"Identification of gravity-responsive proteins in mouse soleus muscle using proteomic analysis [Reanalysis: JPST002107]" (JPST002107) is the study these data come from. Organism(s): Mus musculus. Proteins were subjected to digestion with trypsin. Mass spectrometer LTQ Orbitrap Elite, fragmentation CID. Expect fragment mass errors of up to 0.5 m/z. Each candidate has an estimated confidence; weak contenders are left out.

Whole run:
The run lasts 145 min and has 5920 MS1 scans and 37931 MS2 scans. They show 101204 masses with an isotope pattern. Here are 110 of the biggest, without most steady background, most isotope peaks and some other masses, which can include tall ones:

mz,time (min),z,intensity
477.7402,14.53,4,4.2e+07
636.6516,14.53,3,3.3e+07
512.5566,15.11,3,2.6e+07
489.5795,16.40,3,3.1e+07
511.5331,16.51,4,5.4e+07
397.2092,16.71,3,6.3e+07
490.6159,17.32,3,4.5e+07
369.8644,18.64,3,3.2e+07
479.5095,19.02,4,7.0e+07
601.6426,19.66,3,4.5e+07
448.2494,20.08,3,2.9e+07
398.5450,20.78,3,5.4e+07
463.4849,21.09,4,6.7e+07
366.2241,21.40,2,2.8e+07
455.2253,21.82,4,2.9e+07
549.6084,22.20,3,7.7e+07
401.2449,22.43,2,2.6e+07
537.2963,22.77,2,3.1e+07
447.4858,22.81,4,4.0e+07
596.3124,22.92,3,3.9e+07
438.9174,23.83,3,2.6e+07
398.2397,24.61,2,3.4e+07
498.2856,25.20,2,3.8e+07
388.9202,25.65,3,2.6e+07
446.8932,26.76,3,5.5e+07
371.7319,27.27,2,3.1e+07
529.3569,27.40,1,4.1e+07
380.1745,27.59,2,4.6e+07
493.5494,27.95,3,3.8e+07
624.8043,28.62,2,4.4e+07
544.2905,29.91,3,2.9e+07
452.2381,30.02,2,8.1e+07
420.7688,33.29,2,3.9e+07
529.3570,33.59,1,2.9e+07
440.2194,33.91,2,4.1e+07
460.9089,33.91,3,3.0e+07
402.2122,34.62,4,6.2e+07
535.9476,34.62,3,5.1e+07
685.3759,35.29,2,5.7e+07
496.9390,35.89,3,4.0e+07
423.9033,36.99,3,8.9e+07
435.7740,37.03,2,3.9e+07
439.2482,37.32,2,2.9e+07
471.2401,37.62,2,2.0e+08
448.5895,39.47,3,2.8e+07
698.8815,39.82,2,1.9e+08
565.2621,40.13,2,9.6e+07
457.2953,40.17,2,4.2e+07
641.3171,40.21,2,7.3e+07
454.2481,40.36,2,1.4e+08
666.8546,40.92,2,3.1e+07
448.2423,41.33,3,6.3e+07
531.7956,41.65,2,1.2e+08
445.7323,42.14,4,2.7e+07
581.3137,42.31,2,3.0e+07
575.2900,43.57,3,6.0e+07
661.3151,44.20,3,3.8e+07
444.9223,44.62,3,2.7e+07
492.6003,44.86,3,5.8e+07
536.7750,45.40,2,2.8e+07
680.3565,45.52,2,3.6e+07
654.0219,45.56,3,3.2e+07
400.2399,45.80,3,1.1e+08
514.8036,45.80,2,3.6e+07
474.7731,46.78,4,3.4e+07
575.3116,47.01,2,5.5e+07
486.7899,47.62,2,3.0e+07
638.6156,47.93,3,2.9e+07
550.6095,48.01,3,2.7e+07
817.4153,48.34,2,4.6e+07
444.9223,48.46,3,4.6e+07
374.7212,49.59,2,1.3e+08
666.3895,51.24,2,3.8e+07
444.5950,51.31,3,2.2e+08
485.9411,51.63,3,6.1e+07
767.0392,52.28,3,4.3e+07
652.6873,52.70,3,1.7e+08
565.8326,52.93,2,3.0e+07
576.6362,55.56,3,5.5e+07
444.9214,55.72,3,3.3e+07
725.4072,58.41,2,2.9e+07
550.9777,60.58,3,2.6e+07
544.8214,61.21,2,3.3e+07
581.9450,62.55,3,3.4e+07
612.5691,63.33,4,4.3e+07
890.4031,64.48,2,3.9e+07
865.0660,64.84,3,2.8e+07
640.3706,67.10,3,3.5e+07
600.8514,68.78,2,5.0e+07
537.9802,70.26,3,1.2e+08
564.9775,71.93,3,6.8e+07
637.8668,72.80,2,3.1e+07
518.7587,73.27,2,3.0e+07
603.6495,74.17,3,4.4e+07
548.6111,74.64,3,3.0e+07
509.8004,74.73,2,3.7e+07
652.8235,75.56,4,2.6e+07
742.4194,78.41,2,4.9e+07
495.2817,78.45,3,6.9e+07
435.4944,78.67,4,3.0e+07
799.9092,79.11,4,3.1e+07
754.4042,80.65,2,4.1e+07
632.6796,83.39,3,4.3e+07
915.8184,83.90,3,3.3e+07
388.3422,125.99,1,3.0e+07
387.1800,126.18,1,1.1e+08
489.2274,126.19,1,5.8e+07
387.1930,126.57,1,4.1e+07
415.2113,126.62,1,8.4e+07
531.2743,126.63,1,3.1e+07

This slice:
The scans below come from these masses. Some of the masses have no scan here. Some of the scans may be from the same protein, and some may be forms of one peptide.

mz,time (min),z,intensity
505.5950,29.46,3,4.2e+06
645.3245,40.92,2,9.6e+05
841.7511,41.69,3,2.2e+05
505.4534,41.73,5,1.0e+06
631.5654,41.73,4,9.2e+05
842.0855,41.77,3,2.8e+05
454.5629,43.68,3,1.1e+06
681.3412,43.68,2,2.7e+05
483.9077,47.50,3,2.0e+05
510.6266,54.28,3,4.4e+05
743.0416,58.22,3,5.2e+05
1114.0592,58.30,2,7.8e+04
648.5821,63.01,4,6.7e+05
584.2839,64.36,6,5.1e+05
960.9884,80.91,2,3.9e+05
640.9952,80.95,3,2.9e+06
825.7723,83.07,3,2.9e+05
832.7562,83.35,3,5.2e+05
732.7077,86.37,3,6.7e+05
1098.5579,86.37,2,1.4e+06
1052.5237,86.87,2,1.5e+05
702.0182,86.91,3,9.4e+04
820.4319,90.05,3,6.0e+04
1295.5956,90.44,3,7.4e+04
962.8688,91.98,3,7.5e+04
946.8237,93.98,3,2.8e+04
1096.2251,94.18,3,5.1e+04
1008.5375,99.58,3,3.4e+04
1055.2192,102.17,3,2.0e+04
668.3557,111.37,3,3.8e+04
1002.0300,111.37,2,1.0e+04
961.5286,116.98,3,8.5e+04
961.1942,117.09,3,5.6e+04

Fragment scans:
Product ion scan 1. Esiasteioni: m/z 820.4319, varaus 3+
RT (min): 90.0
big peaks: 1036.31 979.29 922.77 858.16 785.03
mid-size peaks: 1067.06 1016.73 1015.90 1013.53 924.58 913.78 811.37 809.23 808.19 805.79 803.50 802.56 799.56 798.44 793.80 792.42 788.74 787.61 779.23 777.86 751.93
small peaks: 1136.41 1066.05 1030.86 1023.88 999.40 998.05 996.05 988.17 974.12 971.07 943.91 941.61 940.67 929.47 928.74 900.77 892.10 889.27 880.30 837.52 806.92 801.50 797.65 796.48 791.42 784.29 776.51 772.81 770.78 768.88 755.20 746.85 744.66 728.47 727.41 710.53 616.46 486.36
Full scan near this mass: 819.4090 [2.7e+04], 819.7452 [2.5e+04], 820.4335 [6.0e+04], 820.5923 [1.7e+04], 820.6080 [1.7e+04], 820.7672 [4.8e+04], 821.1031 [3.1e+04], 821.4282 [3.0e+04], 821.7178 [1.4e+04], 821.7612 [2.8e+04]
Best candidate: GMSLNLEPDN[Deamidated]VGVVVFGNDKLIK
Confidence: 0.40
Lower-ranked matches: GMSLNLEPDNVGVVVFGN[Deamidated]DKLIK 0.40
Too few site-determining ions to place the modification firmly.
Source protein: ATP synthase F(1) complex subunit alpha, mitochondrial (Atp5f1a, Q03265), if the peptide is right
Ion assignments (top candidate): [(727.41, "b7-H2O"), (751.93, "y14(2+)"), (787.61, "y7"), (858.16, "y16(2+)"), (922.77, "y17(2+) or b18(2+)"), (979.29, "y18(2+)"), (1036.31, "y19(2+)"), (1136.41, "y21(2+)")]

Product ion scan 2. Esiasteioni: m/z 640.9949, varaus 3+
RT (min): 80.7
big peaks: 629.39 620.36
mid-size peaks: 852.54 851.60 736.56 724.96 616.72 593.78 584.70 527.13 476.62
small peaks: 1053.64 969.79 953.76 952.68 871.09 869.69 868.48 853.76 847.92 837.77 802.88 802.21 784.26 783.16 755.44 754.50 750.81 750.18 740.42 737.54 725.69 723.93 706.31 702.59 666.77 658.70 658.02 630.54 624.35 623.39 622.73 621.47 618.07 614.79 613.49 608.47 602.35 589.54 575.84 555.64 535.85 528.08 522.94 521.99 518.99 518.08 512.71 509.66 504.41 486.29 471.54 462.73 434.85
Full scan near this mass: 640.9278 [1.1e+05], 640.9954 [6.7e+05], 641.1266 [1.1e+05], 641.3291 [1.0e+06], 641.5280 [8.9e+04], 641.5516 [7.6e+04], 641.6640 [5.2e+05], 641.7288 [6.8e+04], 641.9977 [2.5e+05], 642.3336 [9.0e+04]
Best candidate: LNEHFLNTTDFLDTIK
Confidence: 0.99
Lower-ranked matches: none
Source protein: Isocitrate dehydrogenase [NADP], mitochondrial (Idh2, P54071)
Ion assignments: [(527.13, "b9-H2O(2+) or y9(2+)"), (584.70, "y10(2+) or b10-H2O(2+)"), (589.54, "y5"), (623.39, "b5-H2O"), (624.35, "b5-H2O isotope"), (736.56, "y6"), (754.50, "b6"), (755.44, "b6 isotope"), (851.60, "y7"), (852.54, "y7 isotope"), (868.48, "b7"), (952.68, "y8"), (953.76, "y8 isotope"), (1053.64, "y9")]

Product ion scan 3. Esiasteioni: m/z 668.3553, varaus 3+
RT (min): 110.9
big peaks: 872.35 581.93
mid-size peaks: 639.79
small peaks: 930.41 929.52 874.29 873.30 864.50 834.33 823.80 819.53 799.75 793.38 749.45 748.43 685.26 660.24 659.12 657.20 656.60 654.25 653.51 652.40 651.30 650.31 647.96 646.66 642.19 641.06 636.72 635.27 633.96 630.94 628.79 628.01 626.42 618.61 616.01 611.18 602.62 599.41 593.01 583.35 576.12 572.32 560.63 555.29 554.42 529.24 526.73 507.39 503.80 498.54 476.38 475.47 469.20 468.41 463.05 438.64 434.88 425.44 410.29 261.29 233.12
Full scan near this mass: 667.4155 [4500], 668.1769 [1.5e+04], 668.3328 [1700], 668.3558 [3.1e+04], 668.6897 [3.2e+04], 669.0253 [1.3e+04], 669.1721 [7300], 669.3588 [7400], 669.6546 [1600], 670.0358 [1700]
Best candidate: IFPVEKLVEEAIQC[Carbamidomethyl]AEK
Confidence: 0.90
Lower-ranked matches: none
Source protein: Enoyl-CoA hydratase, mitochondrial (Echs1, Q8BH95)
Ion assignments: [(233.12, "a2"), (261.29, "b2"), (507.39, "y4"), (581.93, "y15(3+)"), (630.94, "y16(3+)"), (635.27, "y5"), (685.26, "b12(2+)"), (748.43, "y6"), (864.50, "b15(2+)"), (872.35, "y15(2+)")]

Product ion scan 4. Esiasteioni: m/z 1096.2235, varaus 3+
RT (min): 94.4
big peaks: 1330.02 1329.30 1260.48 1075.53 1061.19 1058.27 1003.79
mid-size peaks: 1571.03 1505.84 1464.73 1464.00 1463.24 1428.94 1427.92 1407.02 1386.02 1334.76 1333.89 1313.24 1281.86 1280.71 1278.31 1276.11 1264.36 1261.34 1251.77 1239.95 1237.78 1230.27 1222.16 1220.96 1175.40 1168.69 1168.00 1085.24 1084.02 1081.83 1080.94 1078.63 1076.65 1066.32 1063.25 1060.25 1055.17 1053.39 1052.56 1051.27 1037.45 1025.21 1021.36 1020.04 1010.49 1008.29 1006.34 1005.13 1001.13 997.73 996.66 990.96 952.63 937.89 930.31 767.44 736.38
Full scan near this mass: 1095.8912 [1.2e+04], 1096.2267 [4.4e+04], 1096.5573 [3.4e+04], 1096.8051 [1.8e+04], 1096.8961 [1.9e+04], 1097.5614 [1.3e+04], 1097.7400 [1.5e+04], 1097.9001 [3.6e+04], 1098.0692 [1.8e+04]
Best candidate: DLAGC[Carbamidomethyl]IHGLSNVKLNEHFLN[Deamidated]TTDFLDTIK
Confidence: 0.50
Lower-ranked matches: DLAGC[Carbamidomethyl]IHGLSNVKLN[Deamidated]EHFLNTTDFLDTIK 0.30; DLAGC[Carbamidomethyl]IHGLSN[Deamidated]VKLNEHFLNTTDFLDTIK 0.10
Too few site-determining ions to place the modification firmly.
Source protein: Isocitrate dehydrogenase [NADP], mitochondrial (Idh2, P54071)
Ion assignments (top candidate): [(736.38, "y6"), (767.44, "b7"), (930.31, "b17(2+)"), (952.63, "y8 or y16-H2O(2+)"), (1003.79, "b18(2+)"), (1053.39, "y9"), (1058.27, "y28(3+)"), (1060.25, "b19(2+)"), (1075.53, "y18(2+)"), (1168.00, "b21(2+)"), (1260.48, "y22(2+)"), (1276.11, "b23(2+)"), (1329.30, "y23(2+)"), (1386.02, "y24(2+)"), (1464.00, "b26(2+)"), (1571.03, "b28(2+)")]

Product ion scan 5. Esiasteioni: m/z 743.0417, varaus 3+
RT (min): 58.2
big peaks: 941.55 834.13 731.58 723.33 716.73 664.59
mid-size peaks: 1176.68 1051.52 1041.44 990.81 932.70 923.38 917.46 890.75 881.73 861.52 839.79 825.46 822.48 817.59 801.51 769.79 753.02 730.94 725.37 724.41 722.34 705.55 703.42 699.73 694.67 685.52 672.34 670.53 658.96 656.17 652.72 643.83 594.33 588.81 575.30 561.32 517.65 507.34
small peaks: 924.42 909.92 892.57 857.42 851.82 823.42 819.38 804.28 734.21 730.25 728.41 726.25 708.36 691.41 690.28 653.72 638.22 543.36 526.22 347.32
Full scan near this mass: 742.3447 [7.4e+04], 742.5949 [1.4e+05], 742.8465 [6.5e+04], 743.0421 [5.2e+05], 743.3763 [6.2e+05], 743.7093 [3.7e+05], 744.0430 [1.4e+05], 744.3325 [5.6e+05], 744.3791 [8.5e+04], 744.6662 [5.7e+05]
Best candidate: FAQTLEKVC[Carbamidomethyl]VQTVESGAMTK
Confidence: 0.99
Lower-ranked matches: none
Source protein: Isocitrate dehydrogenase [NADP], mitochondrial (Idh2, P54071)
Ion assignments: [(347.32, "b3"), (507.34, "y5"), (526.22, "y10(2+)"), (543.36, "b5-H2O"), (561.32, "b5"), (588.81, "b10(2+)"), (594.33, "y6"), (643.83, "b11-H2O(2+)"), (656.17, "y12(2+)"), (672.34, "b6-H2O"), (690.28, "b6"), (703.42, "b12(2+)"), (705.55, "y13(2+)"), (723.33, "y7"), (724.41, "y7 isotope"), (753.02, "b13(2+)"), (817.59, "b14(2+)"), (822.48, "y8"), (823.42, "y8 isotope"), (834.13, "y15(2+)"), (890.75, "y16(2+)"), (917.46, "b8"), (923.38, "y9"), (924.42, "y9 isotope"), (990.81, "b18(2+)"), (1051.52, "y10"), (1176.68, "b10")]

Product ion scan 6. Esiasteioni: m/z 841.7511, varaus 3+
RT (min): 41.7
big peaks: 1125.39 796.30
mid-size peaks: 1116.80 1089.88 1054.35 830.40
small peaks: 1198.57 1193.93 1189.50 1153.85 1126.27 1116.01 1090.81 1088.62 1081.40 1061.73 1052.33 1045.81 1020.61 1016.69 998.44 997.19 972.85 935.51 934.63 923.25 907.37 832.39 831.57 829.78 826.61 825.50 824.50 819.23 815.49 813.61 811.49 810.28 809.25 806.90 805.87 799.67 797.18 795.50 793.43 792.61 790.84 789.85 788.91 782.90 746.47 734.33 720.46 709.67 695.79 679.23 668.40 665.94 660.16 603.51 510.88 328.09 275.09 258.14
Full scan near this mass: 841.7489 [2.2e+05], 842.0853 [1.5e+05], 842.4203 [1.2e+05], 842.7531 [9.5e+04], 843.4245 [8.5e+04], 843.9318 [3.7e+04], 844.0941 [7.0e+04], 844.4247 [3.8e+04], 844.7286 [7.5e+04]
Best candidate: HHAAYVNNLNATEEKYHEALAK
Confidence: 0.99
Lower-ranked matches: none
Source protein: Superoxide dismutase [Mn], mitochondrial (Sod2, P09671)
Ion assignments: [(275.09, "b2"), (603.51, "b11(2+)"), (660.16, "y11(2+)"), (668.40, "y6"), (782.90, "b14(2+)"), (793.43, "b7"), (796.30, "y21(3+)"), (907.37, "b8"), (923.25, "y16(2+)"), (997.19, "b17(2+)"), (1020.61, "b9"), (1054.35, "y18(2+)"), (1061.73, "b18(2+)"), (1088.62, "y9"), (1089.88, "y19(2+)"), (1125.39, "y20(2+)"), (1153.85, "b20(2+)")]

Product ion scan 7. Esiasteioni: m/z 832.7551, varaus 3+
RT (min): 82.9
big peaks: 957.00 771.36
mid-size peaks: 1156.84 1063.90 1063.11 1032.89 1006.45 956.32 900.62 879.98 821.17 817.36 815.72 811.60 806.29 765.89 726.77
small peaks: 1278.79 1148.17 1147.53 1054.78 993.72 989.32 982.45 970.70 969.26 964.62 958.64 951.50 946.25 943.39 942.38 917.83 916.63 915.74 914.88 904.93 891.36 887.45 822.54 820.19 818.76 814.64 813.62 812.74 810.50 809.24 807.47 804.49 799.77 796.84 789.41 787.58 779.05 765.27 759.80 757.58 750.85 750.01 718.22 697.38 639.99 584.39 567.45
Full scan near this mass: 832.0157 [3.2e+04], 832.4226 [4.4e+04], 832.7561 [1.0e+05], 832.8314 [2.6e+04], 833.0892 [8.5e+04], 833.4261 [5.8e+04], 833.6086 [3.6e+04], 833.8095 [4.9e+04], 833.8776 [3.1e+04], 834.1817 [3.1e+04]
Best candidate: AIWNVINWENVTERYTAC[Carbamidomethyl]KK via the M+1 peak
Confidence: 0.20
Lower-ranked matches: AIWNVINWEN[Deamidated]VTERYTAC[Carbamidomethyl]KK 0.15; AIWNVIN[Deamidated]WENVTERYTAC[Carbamidomethyl]KK 0.15
Source protein: Superoxide dismutase [Mn], mitochondrial (Sod2, P09671), if the peptide is right
Ion assignments (top candidate): [(567.45, "b5-NH3"), (584.39, "b5"), (697.38, "b6"), (750.01, "y12(2+)"), (771.36, "y18(3+)"), (811.60, "b7"), (812.74, "b7 isotope"), (1006.45, "y16(2+)"), (1063.11, "y17(2+)"), (1156.84, "y9")]

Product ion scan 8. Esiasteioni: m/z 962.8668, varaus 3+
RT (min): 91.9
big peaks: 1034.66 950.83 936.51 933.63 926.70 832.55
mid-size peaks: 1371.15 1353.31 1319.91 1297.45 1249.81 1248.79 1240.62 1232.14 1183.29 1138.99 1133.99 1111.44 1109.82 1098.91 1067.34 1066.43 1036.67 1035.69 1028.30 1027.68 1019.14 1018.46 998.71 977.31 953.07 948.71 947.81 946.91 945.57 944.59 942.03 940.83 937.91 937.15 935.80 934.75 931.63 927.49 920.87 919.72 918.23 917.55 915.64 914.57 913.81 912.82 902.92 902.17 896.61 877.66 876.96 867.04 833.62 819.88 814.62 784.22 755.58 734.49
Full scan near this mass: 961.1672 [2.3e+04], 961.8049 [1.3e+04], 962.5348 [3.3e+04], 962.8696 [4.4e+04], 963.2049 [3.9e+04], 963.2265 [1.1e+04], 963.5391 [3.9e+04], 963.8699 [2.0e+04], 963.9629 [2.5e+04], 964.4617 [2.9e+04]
Best candidate: TLKELGLVDGQELAVADVTTPQTVLFK via the M+1 peak
Confidence: 0.85
Lower-ranked matches: none
Source protein: NEDD8-activating enzyme E1 catalytic subunit (Uba3, Q8C878)
Ion assignments: [(734.49, "b14(2+)"), (755.58, "b7"), (784.22, "b15(2+)"), (832.55, "y7"), (833.62, "y7 isotope"), (876.96, "b17(2+)"), (926.70, "b18(2+)"), (933.63, "y8"), (934.75, "y8 isotope"), (977.31, "b19(2+)"), (1027.68, "b20(2+)"), (1034.66, "y9"), (1035.69, "y9 isotope"), (1066.43, "y20(2+)"), (1240.62, "b24(2+)"), (1248.79, "y11"), (1249.81, "y11 isotope"), (1319.91, "y12")]

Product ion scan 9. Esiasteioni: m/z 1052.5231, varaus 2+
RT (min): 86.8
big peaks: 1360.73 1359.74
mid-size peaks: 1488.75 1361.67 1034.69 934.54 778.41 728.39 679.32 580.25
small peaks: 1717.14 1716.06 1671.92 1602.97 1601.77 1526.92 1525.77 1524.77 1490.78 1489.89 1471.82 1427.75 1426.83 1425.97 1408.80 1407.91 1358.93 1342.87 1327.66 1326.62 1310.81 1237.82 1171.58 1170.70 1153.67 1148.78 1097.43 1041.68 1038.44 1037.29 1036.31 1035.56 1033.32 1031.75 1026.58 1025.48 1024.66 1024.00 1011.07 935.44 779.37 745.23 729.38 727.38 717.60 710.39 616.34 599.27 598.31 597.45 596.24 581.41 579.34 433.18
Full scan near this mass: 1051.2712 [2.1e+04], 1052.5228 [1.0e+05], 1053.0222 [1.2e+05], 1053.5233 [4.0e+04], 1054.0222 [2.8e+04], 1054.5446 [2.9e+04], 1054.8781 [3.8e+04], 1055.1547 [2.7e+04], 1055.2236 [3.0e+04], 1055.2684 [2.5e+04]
Best candidate: GMSLNLEPDNVGVVVFGNDK
Confidence: 0.99
Lower-ranked matches: none
Source protein: ATP synthase F(1) complex subunit alpha, mitochondrial (Atp5f1a, Q03265)
Ion assignments: [(433.18, "y4"), (580.25, "y5"), (581.41, "y5 isotope"), (599.27, "b6-NH3"), (616.34, "b6"), (679.32, "y6"), (727.38, "b7-H2O"), (728.39, "b7-NH3"), (729.38, "b7-NH3 isotope"), (745.23, "b7 or y14(2+)"), (778.41, "y7"), (779.37, "y7 isotope"), (934.54, "y9"), (935.44, "y9 isotope"), (1024.00, "y19(2+)"), (1326.62, "b13"), (1327.66, "b13 isotope"), (1359.74, "y13"), (1360.73, "y13 isotope"), (1408.80, "b14-NH3"), (1488.75, "y14"), (1489.89, "y14 isotope"), (1524.77, "b15"), (1601.77, "y15"), (1671.92, "b16")]

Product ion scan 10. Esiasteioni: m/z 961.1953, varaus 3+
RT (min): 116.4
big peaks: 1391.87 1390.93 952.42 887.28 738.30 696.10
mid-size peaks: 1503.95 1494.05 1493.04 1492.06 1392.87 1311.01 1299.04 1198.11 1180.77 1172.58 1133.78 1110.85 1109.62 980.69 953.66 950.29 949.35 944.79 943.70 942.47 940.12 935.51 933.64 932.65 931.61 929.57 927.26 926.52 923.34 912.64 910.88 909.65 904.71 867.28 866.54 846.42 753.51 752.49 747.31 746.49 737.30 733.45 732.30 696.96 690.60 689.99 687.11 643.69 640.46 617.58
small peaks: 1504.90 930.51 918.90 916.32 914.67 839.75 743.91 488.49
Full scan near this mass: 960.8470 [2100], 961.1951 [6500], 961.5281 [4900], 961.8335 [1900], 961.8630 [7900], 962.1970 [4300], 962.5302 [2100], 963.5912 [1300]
Best candidate: LAQKVPTANLENVLPLAEDFTEILSR
Confidence: 0.90
Lower-ranked matches: none
Source protein: Vitamin D-binding protein (Gc, P21614)
Ion assignments: [(488.49, "y4"), (617.58, "y5"), (640.46, "b12(2+)"), (689.99, "b13(2+)"), (696.10, "y12(2+)"), (746.49, "b14(2+)"), (752.49, "y13(2+)"), (887.28, "b17(2+)"), (980.69, "y8"), (1109.62, "y9"), (1180.77, "y10"), (1198.11, "b22(2+)"), (1311.01, "b24(2+)"), (1390.93, "y12"), (1391.87, "y12 isotope"), (1492.06, "b14"), (1493.04, "b14 isotope"), (1503.95, "y13"), (1504.90, "y13 isotope")]

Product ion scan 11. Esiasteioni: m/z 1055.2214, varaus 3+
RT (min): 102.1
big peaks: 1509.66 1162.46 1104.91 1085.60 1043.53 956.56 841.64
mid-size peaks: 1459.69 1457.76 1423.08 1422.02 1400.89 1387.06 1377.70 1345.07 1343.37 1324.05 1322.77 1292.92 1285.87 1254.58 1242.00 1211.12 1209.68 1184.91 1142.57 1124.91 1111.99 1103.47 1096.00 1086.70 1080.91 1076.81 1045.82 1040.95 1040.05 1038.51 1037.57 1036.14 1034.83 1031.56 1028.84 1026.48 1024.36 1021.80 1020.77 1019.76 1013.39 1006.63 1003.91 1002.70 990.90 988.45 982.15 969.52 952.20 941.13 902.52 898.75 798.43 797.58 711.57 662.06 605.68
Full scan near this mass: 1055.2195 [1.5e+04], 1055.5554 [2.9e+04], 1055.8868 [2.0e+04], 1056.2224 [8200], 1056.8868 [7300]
Best candidate: QIIVEEAK[Carbamidomethyl]QILVGDIGDTVEDPYTSFVK
Confidence: 0.20
Lower-ranked matches: QIIVE[Carbamidomethyl]EAKQILVGDIGDTVEDPYTSFVK 0.15; QIIVEE[Carbamidomethyl]AKQILVGDIGDTVEDPYTSFVK 0.15; [Carbamidomethyl]-QIIVEEAKQILVGDIGDTVEDPYTSFVK 0.15
Too few site-determining ions to place the modification firmly.
Source protein: Cofilin-2 (Cfl2, P45591), if the peptide is right
Ion assignments (top candidate): [(605.68, "b10(2+)"), (662.06, "b11(2+)"), (711.57, "b12(2+)"), (797.58, "b14(2+)"), (841.64, "y7"), (956.56, "y8"), (990.90, "b18(2+)"), (1034.83, "y19(2+)"), (1040.05, "b19(2+)"), (1085.60, "y9"), (1086.70, "y9 isotope"), (1104.91, "b20(2+)"), (1162.46, "b21(2+)"), (1209.68, "b10"), (1211.12, "b22(2+)"), (1285.87, "y11"), (1322.77, "b11"), (1400.89, "y12"), (1422.02, "b12"), (1423.08, "b12 isotope"), (1457.76, "y13"), (1459.69, "b26(2+)"), (1509.66, "b27(2+)")]

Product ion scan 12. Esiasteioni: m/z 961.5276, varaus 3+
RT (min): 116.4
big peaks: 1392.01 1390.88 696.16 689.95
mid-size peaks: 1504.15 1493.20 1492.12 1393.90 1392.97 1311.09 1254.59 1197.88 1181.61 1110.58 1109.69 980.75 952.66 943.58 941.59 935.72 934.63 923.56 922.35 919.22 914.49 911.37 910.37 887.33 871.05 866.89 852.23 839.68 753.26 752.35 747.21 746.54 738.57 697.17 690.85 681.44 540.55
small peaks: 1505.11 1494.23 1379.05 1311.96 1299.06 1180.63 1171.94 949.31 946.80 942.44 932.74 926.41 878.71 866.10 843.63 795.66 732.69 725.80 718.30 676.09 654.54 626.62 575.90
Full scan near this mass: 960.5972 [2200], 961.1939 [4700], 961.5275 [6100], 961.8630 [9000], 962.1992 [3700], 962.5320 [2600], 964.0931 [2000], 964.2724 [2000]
Best candidate: LAQKVPTANLENVLPLAEDFTEILSR via the M+1 peak
Confidence: 0.75
Lower-ranked matches: LAQKVPTANLEN[Deamidated]VLPLAEDFTEILSR 0.05
A deamidated peptide is hard to tell from a heavier isotope of the unmodified one.
Source protein: Vitamin D-binding protein (Gc, P21614)
Ion assignments (top candidate): [(540.55, "b5"), (689.95, "b13(2+)"), (696.16, "y12(2+)"), (738.57, "b7"), (746.54, "b14(2+)"), (887.33, "b17(2+)"), (1109.69, "y9"), (1110.58, "y9 isotope"), (1171.94, "y21(2+)"), (1180.63, "y10"), (1197.88, "b22(2+)"), (1254.59, "b23(2+)"), (1311.09, "b24(2+)"), (1390.88, "y12"), (1392.01, "y12 isotope"), (1492.12, "b14"), (1493.20, "b14 isotope")]

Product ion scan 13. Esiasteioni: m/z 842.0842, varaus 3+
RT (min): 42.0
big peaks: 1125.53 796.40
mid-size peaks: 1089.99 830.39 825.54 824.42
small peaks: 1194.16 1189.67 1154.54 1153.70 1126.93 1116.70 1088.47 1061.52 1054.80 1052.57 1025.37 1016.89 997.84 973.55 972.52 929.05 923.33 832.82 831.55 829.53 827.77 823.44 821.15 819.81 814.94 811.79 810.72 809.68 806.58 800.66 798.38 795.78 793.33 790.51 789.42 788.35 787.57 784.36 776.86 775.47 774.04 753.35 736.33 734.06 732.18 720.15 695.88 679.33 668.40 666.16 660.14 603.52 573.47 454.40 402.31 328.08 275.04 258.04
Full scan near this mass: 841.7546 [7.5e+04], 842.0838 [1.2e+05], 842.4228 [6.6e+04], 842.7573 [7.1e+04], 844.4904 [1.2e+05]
Best candidate: HHAAYVNNLN[Deamidated]ATEEKYHEALAK
Confidence: 0.40
Lower-ranked matches: HHAAYVNN[Deamidated]LNATEEKYHEALAK 0.10; HHAAYVNNLNATEEKYHEALAK via the M+1 peak 0.05
Source protein: Superoxide dismutase [Mn], mitochondrial (Sod2, P09671), if the peptide is right
Ion assignments (top candidate): [(275.04, "b2"), (402.31, "y4"), (668.40, "y6"), (679.33, "b6"), (793.33, "b7"), (796.40, "y21(3+)"), (929.05, "b16(2+)"), (1089.99, "y19(2+)"), (1116.70, "y20-H2O(2+)"), (1125.53, "y20(2+)"), (1194.16, "y21(2+)")]

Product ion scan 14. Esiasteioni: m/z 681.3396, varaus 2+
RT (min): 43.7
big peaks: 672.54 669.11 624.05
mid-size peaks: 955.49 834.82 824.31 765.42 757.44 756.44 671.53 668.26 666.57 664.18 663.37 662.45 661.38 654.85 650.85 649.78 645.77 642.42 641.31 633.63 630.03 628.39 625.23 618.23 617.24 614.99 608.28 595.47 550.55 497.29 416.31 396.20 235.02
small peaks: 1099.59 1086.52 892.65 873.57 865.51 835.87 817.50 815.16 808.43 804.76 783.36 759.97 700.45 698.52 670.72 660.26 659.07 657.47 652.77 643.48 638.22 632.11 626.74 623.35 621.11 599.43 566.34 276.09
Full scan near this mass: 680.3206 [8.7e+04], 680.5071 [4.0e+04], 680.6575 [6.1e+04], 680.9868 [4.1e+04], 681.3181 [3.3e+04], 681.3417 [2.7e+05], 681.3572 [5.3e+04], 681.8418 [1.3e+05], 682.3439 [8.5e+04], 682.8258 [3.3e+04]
Best candidate: DFGSFEKFKEK
Confidence: 0.95
Lower-ranked matches: none
Source protein: Superoxide dismutase [Mn], mitochondrial (Sod2, P09671)
Ion assignments: [(235.02, "a2"), (276.09, "y2"), (550.55, "y9(2+)"), (624.05, "y10(2+)"), (661.38, "y5-H2O"), (672.54, "prec-H2O(2+)"), (783.36, "a7"), (808.43, "y6"), (955.49, "y7"), (1086.52, "b9"), (1099.59, "y9")]

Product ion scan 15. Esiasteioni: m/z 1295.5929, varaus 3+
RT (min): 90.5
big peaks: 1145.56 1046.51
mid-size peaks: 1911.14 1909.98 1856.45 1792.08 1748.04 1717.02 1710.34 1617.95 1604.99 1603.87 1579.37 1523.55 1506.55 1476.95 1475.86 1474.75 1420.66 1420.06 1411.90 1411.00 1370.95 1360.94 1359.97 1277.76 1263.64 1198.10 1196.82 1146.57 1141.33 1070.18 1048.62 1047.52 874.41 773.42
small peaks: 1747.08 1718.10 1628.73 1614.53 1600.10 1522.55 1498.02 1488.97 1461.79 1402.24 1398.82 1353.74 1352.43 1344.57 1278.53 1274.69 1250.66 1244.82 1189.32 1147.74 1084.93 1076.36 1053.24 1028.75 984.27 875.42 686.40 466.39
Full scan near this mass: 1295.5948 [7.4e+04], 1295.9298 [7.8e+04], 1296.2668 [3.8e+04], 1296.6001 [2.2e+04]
Best candidate: TPEELSAIKQVYEEEYGSN[Deamidated]LEDDVVGDTSGYYQR
Confidence: 0.70
Lower-ranked matches: TPEELSAIKQ[Deamidated]VYEEEYGSNLEDDVVGDTSGYYQR 0.15
Too few site-determining ions to place the modification firmly.
Source protein: Annexin A5 (Anxa5, P48036)
Ion assignments (top candidate): [(466.39, "y3"), (686.40, "y5"), (773.42, "y6"), (874.41, "y7"), (875.42, "y7 isotope"), (984.27, "b17(2+)"), (1046.51, "y9"), (1047.52, "y9 isotope"), (1070.18, "y19(2+)"), (1084.93, "b19(2+)"), (1145.56, "y10"), (1146.57, "y10 isotope"), (1196.82, "b11"), (1244.82, "y11"), (1263.64, "y22(2+) or b22(2+)"), (1359.97, "b12 or y12"), (1370.95, "b24(2+)"), (1420.06, "b25(2+)"), (1474.75, "y13"), (1475.86, "y13 isotope"), (1488.97, "b13"), (1506.55, "b27(2+)"), (1522.55, "y26(2+)"), (1579.37, "y27(2+)"), (1603.87, "y14"), (1604.99, "y14 isotope"), (1617.95, "b14"), (1628.73, "b30(2+)"), (1710.34, "b31(2+)"), (1717.02, "y15"), (1718.10, "y15 isotope"), (1747.08, "b15"), (1792.08, "b32(2+)"), (1909.98, "b16"), (1911.14, "b16 isotope")]

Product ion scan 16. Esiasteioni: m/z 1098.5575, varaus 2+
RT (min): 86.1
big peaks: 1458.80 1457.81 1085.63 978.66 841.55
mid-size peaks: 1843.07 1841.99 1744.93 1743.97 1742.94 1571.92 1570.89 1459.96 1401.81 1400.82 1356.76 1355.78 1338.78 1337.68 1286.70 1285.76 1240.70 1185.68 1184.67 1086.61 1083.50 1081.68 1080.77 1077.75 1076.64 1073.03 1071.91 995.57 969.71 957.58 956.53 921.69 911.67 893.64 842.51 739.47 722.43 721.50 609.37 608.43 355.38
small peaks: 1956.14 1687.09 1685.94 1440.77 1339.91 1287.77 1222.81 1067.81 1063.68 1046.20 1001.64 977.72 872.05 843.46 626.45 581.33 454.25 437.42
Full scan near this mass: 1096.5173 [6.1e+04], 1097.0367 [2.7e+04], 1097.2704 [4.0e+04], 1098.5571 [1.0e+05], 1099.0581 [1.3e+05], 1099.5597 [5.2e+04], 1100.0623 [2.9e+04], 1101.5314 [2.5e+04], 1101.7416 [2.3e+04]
Best candidate: QILVGDIGDTVEDPYTSFVK
Confidence: 0.99
Lower-ranked matches: none
Source protein: Cofilin-2 (Cfl2, P45591)
Ion assignments: [(355.38, "b3"), (437.42, "b4-NH3"), (454.25, "b4"), (581.33, "y5"), (608.43, "b6-H2O"), (609.37, "b6-NH3"), (626.45, "b6"), (721.50, "b7-H2O"), (722.43, "b7-NH3"), (739.47, "b7"), (841.55, "y7"), (842.51, "y7 isotope"), (872.05, "y16(2+)"), (893.64, "b9-H2O"), (911.67, "b9"), (921.69, "y17(2+)"), (956.53, "y8"), (957.58, "y8 isotope"), (995.57, "b10-NH3"), (1085.63, "y9"), (1086.61, "y9 isotope"), (1184.67, "y10"), (1185.68, "y10 isotope"), (1222.81, "b12-H2O"), (1240.70, "b12"), (1285.76, "y11"), (1286.70, "y11 isotope"), (1337.68, "b13-H2O"), (1355.78, "b13"), (1356.76, "b13 isotope"), (1400.82, "y12"), (1401.81, "y12 isotope"), (1440.77, "y13-NH3"), (1457.81, "y13"), (1458.80, "y13 isotope"), (1570.89, "y14"), (1571.92, "y14 isotope"), (1685.94, "y15"), (1687.09, "y15 isotope"), (1742.94, "y16"), (1743.97, "y16 isotope"), (1841.99, "y17"), (1843.07, "y17 isotope")]

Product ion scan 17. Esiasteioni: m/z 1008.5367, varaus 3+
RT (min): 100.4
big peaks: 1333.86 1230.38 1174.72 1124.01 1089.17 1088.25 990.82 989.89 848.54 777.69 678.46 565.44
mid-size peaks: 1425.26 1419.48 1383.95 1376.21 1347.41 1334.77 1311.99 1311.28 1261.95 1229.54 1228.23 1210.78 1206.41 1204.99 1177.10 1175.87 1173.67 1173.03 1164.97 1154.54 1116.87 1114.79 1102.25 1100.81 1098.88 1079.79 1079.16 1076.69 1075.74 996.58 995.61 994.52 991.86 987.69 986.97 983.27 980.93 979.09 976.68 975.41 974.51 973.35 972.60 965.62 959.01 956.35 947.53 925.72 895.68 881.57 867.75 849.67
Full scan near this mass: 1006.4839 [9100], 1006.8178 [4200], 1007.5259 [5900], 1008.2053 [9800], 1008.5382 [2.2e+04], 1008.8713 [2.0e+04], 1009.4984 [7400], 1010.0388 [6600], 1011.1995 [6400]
Best candidate: LTELLKQGQYSPM[Oxidation]AIEEQVAVIYAGVR via the M+1 peak
Confidence: 0.90
Lower-ranked matches: none
Source protein: ATP synthase F(1) complex subunit alpha, mitochondrial (Atp5f1a, Q03265)
Ion assignments: [(565.44, "y5"), (678.46, "y6"), (777.69, "y7"), (848.54, "y8"), (849.67, "y8 isotope"), (881.57, "y16(2+)"), (947.53, "y9"), (965.62, "b17-H2O(2+)"), (1075.74, "y10"), (1076.69, "y10 isotope"), (1079.16, "b19-H2O(2+)"), (1088.25, "b19(2+)"), (1114.79, "b20-H2O(2+)"), (1124.01, "b20(2+)"), (1174.72, "b10"), (1175.87, "b10 isotope"), (1311.28, "b23(2+)"), (1333.86, "y12"), (1334.77, "y12 isotope")]

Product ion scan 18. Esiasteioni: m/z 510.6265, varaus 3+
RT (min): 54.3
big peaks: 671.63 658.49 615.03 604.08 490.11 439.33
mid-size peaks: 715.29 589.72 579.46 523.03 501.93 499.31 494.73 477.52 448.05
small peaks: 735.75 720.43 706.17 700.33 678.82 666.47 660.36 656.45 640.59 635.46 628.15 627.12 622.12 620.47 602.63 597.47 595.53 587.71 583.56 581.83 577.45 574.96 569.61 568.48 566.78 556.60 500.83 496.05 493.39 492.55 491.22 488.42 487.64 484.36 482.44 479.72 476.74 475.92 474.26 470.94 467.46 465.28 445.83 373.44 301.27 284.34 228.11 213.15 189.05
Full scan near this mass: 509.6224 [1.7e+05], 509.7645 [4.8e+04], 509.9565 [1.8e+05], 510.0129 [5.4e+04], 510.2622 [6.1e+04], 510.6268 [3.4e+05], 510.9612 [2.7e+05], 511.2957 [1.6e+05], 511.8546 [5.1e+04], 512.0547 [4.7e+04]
Best candidate: none found

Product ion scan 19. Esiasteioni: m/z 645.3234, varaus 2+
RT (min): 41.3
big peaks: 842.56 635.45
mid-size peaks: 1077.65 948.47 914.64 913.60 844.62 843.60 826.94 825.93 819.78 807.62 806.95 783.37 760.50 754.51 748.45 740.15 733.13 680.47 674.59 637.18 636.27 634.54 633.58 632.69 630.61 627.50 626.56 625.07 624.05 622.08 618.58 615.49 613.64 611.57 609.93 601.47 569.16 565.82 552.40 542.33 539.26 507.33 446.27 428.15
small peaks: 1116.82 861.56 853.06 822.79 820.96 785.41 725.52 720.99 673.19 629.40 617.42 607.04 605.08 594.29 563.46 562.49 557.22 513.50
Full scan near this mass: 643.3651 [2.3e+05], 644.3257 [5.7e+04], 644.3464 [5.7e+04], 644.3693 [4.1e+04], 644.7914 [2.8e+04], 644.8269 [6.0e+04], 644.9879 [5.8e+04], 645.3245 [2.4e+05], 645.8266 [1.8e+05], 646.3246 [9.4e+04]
Compared with scan 3, the neutral mass is about 713.41 Da lighter. The peaks in common include that scan's y4, y5 and y6.
Best candidate: LVEEAIQC[Carbamidomethyl]AEK
Confidence: 0.99
Lower-ranked matches: none
Source protein: Enoyl-CoA hydratase, mitochondrial (Echs1, Q8BH95)
Ion assignments: [(507.33, "y4"), (542.33, "b5"), (635.45, "y5"), (748.45, "y6"), (783.37, "b7"), (819.78, "y7"), (820.96, "y7 isotope"), (948.47, "y8"), (1077.65, "y9")]

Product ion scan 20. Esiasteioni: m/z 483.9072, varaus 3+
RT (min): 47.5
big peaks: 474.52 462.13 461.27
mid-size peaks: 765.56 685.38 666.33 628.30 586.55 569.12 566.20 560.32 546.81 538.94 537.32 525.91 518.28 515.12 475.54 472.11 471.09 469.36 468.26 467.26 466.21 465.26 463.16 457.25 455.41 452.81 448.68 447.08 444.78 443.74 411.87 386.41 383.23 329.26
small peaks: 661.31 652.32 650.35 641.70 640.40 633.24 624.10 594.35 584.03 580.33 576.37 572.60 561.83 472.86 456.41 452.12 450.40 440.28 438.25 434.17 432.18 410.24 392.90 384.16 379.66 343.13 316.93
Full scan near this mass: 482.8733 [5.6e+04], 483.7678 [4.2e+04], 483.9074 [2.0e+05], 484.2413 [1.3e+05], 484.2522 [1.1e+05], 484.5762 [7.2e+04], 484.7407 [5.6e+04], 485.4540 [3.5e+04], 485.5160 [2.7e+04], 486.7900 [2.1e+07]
Best candidate: [Carbamidomethyl]-DGDKLVVEC[Carbamidomethyl]VMK
Confidence: 0.20
Lower-ranked matches: DGDK[Carbamidomethyl]LVVEC[Carbamidomethyl]VMK 0.20; DGD[Carbamidomethyl]KLVVEC[Carbamidomethyl]VMK 0.05
Too few site-determining ions to place the modification firmly.
Source protein: Fatty acid-binding protein, adipocyte (Fabp4, P04117), if the peptide is right
Ion assignments (top candidate): [(343.13, "b6(2+)"), (383.23, "y6(2+)"), (392.90, "b7(2+)"), (457.25, "b8(2+)"), (537.32, "y4"), (652.32, "b11(2+)"), (666.33, "y5"), (685.38, "b6"), (765.56, "y6")]

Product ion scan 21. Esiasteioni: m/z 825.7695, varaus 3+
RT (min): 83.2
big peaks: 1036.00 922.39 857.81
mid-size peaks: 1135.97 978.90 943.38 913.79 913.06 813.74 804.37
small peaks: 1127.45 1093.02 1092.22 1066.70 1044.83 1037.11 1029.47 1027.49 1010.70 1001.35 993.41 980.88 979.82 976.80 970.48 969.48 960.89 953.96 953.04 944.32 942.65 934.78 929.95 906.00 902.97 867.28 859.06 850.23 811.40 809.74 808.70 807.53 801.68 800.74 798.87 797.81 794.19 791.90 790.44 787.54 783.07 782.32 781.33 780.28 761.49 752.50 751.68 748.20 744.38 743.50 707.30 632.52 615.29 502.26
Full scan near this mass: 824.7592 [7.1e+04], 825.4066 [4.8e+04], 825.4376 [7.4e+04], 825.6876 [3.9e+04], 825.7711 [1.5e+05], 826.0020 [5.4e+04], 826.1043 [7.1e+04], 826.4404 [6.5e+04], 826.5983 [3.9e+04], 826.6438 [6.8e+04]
Best candidate: GM[Oxidation]SLNLEPDN[Deamidated]VGVVVFGNDKLIK
Confidence: 0.50
Lower-ranked matches: GM[Oxidation]SLNLEPDNVGVVVFGNDKLIK via the M+1 peak 0.25; GM[Oxidation]SLNLEPDNVGVVVFGN[Deamidated]DKLIK 0.05
Source protein: ATP synthase F(1) complex subunit alpha, mitochondrial (Atp5f1a, Q03265), if the peptide is right
Ion assignments (top candidate): [(761.49, "b7"), (787.54, "y7"), (857.81, "y16(2+)"), (913.79, "y17-H2O(2+) or y17-NH3(2+)"), (922.39, "y17(2+)"), (978.90, "y18(2+) or b19-H2O(2+)"), (1036.00, "y19(2+)"), (1135.97, "y21(2+)")]

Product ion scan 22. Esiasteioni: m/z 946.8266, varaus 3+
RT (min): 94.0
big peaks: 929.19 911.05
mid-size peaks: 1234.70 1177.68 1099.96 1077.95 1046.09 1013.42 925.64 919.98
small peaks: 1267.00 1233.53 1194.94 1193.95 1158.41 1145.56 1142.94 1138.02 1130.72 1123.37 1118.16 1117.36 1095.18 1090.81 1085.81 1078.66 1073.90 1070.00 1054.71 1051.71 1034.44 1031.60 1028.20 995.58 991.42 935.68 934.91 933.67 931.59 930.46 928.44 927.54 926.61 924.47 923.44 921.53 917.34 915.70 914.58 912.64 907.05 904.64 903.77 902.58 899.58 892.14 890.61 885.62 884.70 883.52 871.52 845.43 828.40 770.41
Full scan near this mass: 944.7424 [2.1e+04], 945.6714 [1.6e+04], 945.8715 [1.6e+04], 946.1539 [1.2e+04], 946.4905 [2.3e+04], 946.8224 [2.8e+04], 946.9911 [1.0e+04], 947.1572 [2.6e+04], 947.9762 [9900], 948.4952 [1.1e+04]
Best candidate: ALGKISEGEELTVSYIDFLHLSEER via the M+3 peak
Confidence: 0.35
Lower-ranked matches: none
Source protein: Histone-lysine N-methyltransferase Smyd1 (Smyd1, P97443), if the peptide is right
Ion assignments: [(770.41, "y6"), (883.52, "y7"), (911.05, "y15(2+)"), (1013.42, "y8-NH3"), (1145.56, "y9")]

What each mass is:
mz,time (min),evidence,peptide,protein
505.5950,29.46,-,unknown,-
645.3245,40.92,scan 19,LVEEAIQC[Carbamidomethyl]AEK,Echs1
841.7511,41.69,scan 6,HHAAYVNNLNATEEKYHEALAK,Sod2
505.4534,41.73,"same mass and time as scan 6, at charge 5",HHAAYVNNLNATEEKYHEALAK,Sod2
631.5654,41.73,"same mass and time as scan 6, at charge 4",HHAAYVNNLNATEEKYHEALAK,Sod2
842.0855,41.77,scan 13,HHAAYVNNLN[Deamidated]ATEEKYHEALAK (only a guess),"Sod2, if the peptide is right"
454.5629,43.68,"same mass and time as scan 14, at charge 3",DFGSFEKFKEK,Sod2
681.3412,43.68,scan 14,DFGSFEKFKEK,Sod2
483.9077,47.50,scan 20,[Carbamidomethyl]-DGDKLVVEC[Carbamidomethyl]VMK (only a guess),"Fabp4, if the peptide is right"
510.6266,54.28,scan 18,unknown,-
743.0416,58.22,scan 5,FAQTLEKVC[Carbamidomethyl]VQTVESGAMTK,Idh2
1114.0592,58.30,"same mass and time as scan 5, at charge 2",FAQTLEKVC[Carbamidomethyl]VQTVESGAMTK,Idh2
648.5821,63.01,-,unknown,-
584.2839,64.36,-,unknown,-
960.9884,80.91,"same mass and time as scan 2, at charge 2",LNEHFLNTTDFLDTIK,Idh2
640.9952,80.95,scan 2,LNEHFLNTTDFLDTIK,Idh2
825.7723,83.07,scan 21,GM[Oxidation]SLNLEPDN[Deamidated]VGVVVFGNDKLIK (only a guess),"Atp5f1a, if the peptide is right"
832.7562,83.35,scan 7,AIWNVINWENVTERYTAC[Carbamidomethyl]KK via the M+1 peak (only a guess),"Sod2, if the peptide is right"
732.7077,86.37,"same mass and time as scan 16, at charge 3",QILVGDIGDTVEDPYTSFVK,Cfl2
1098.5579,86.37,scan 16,QILVGDIGDTVEDPYTSFVK,Cfl2
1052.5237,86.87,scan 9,GMSLNLEPDNVGVVVFGNDK,Atp5f1a
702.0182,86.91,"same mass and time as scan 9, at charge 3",GMSLNLEPDNVGVVVFGNDK,Atp5f1a
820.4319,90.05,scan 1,GMSLNLEPDN[Deamidated]VGVVVFGNDKLIK (only a guess),"Atp5f1a, if the peptide is right"
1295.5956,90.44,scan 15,TPEELSAIKQVYEEEYGSN[Deamidated]LEDDVVGDTSGYYQR (site uncertain),Anxa5
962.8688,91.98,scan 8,TLKELGLVDGQELAVADVTTPQTVLFK via the M+1 peak,Uba3
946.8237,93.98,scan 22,ALGKISEGEELTVSYIDFLHLSEER via the M+3 peak (only a guess),"Smyd1, if the peptide is right"
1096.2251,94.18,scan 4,DLAGC[Carbamidomethyl]IHGLSNVKLNEHFLN[Deamidated]TTDFLDTIK (site uncertain),Idh2
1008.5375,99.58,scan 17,LTELLKQGQYSPM[Oxidation]AIEEQVAVIYAGVR via the M+1 peak,Atp5f1a
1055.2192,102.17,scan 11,QIIVEEAK[Carbamidomethyl]QILVGDIGDTVEDPYTSFVK (only a guess),"Cfl2, if the peptide is right"
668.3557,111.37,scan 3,IFPVEKLVEEAIQC[Carbamidomethyl]AEK,Echs1
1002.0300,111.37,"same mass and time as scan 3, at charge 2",IFPVEKLVEEAIQC[Carbamidomethyl]AEK,Echs1
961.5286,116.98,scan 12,LAQKVPTANLENVLPLAEDFTEILSR via the M+1 peak (uncertain),Gc
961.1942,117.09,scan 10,LAQKVPTANLENVLPLAEDFTEILSR,Gc

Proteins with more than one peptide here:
- Scans 2, 4 and 5: 3 peptides of Isocitrate dehydrogenase [NADP], mitochondrial (Idh2, P54071). These scans cover residues 394-442 of its 452 residues.
- Scans 3 and 19: 2 peptides of Enoyl-CoA hydratase, mitochondrial (Echs1, Q8BH95). These scans cover residues 212-228 of its 290 residues.
- Scans 6 and 14: 2 peptides of Superoxide dismutase [Mn], mitochondrial (Sod2, P09671). These scans cover residues 54-75 and 124-134 of its 222 residues. Scans 7 and 13 may belong here too.
- Scans 9 and 17: 2 peptides of ATP synthase F(1) complex subunit alpha, mitochondrial (Atp5f1a, Q03265). These scans cover residues 104-123 and 467-493 of its 553 residues. Scans 1 and 21 may belong here too.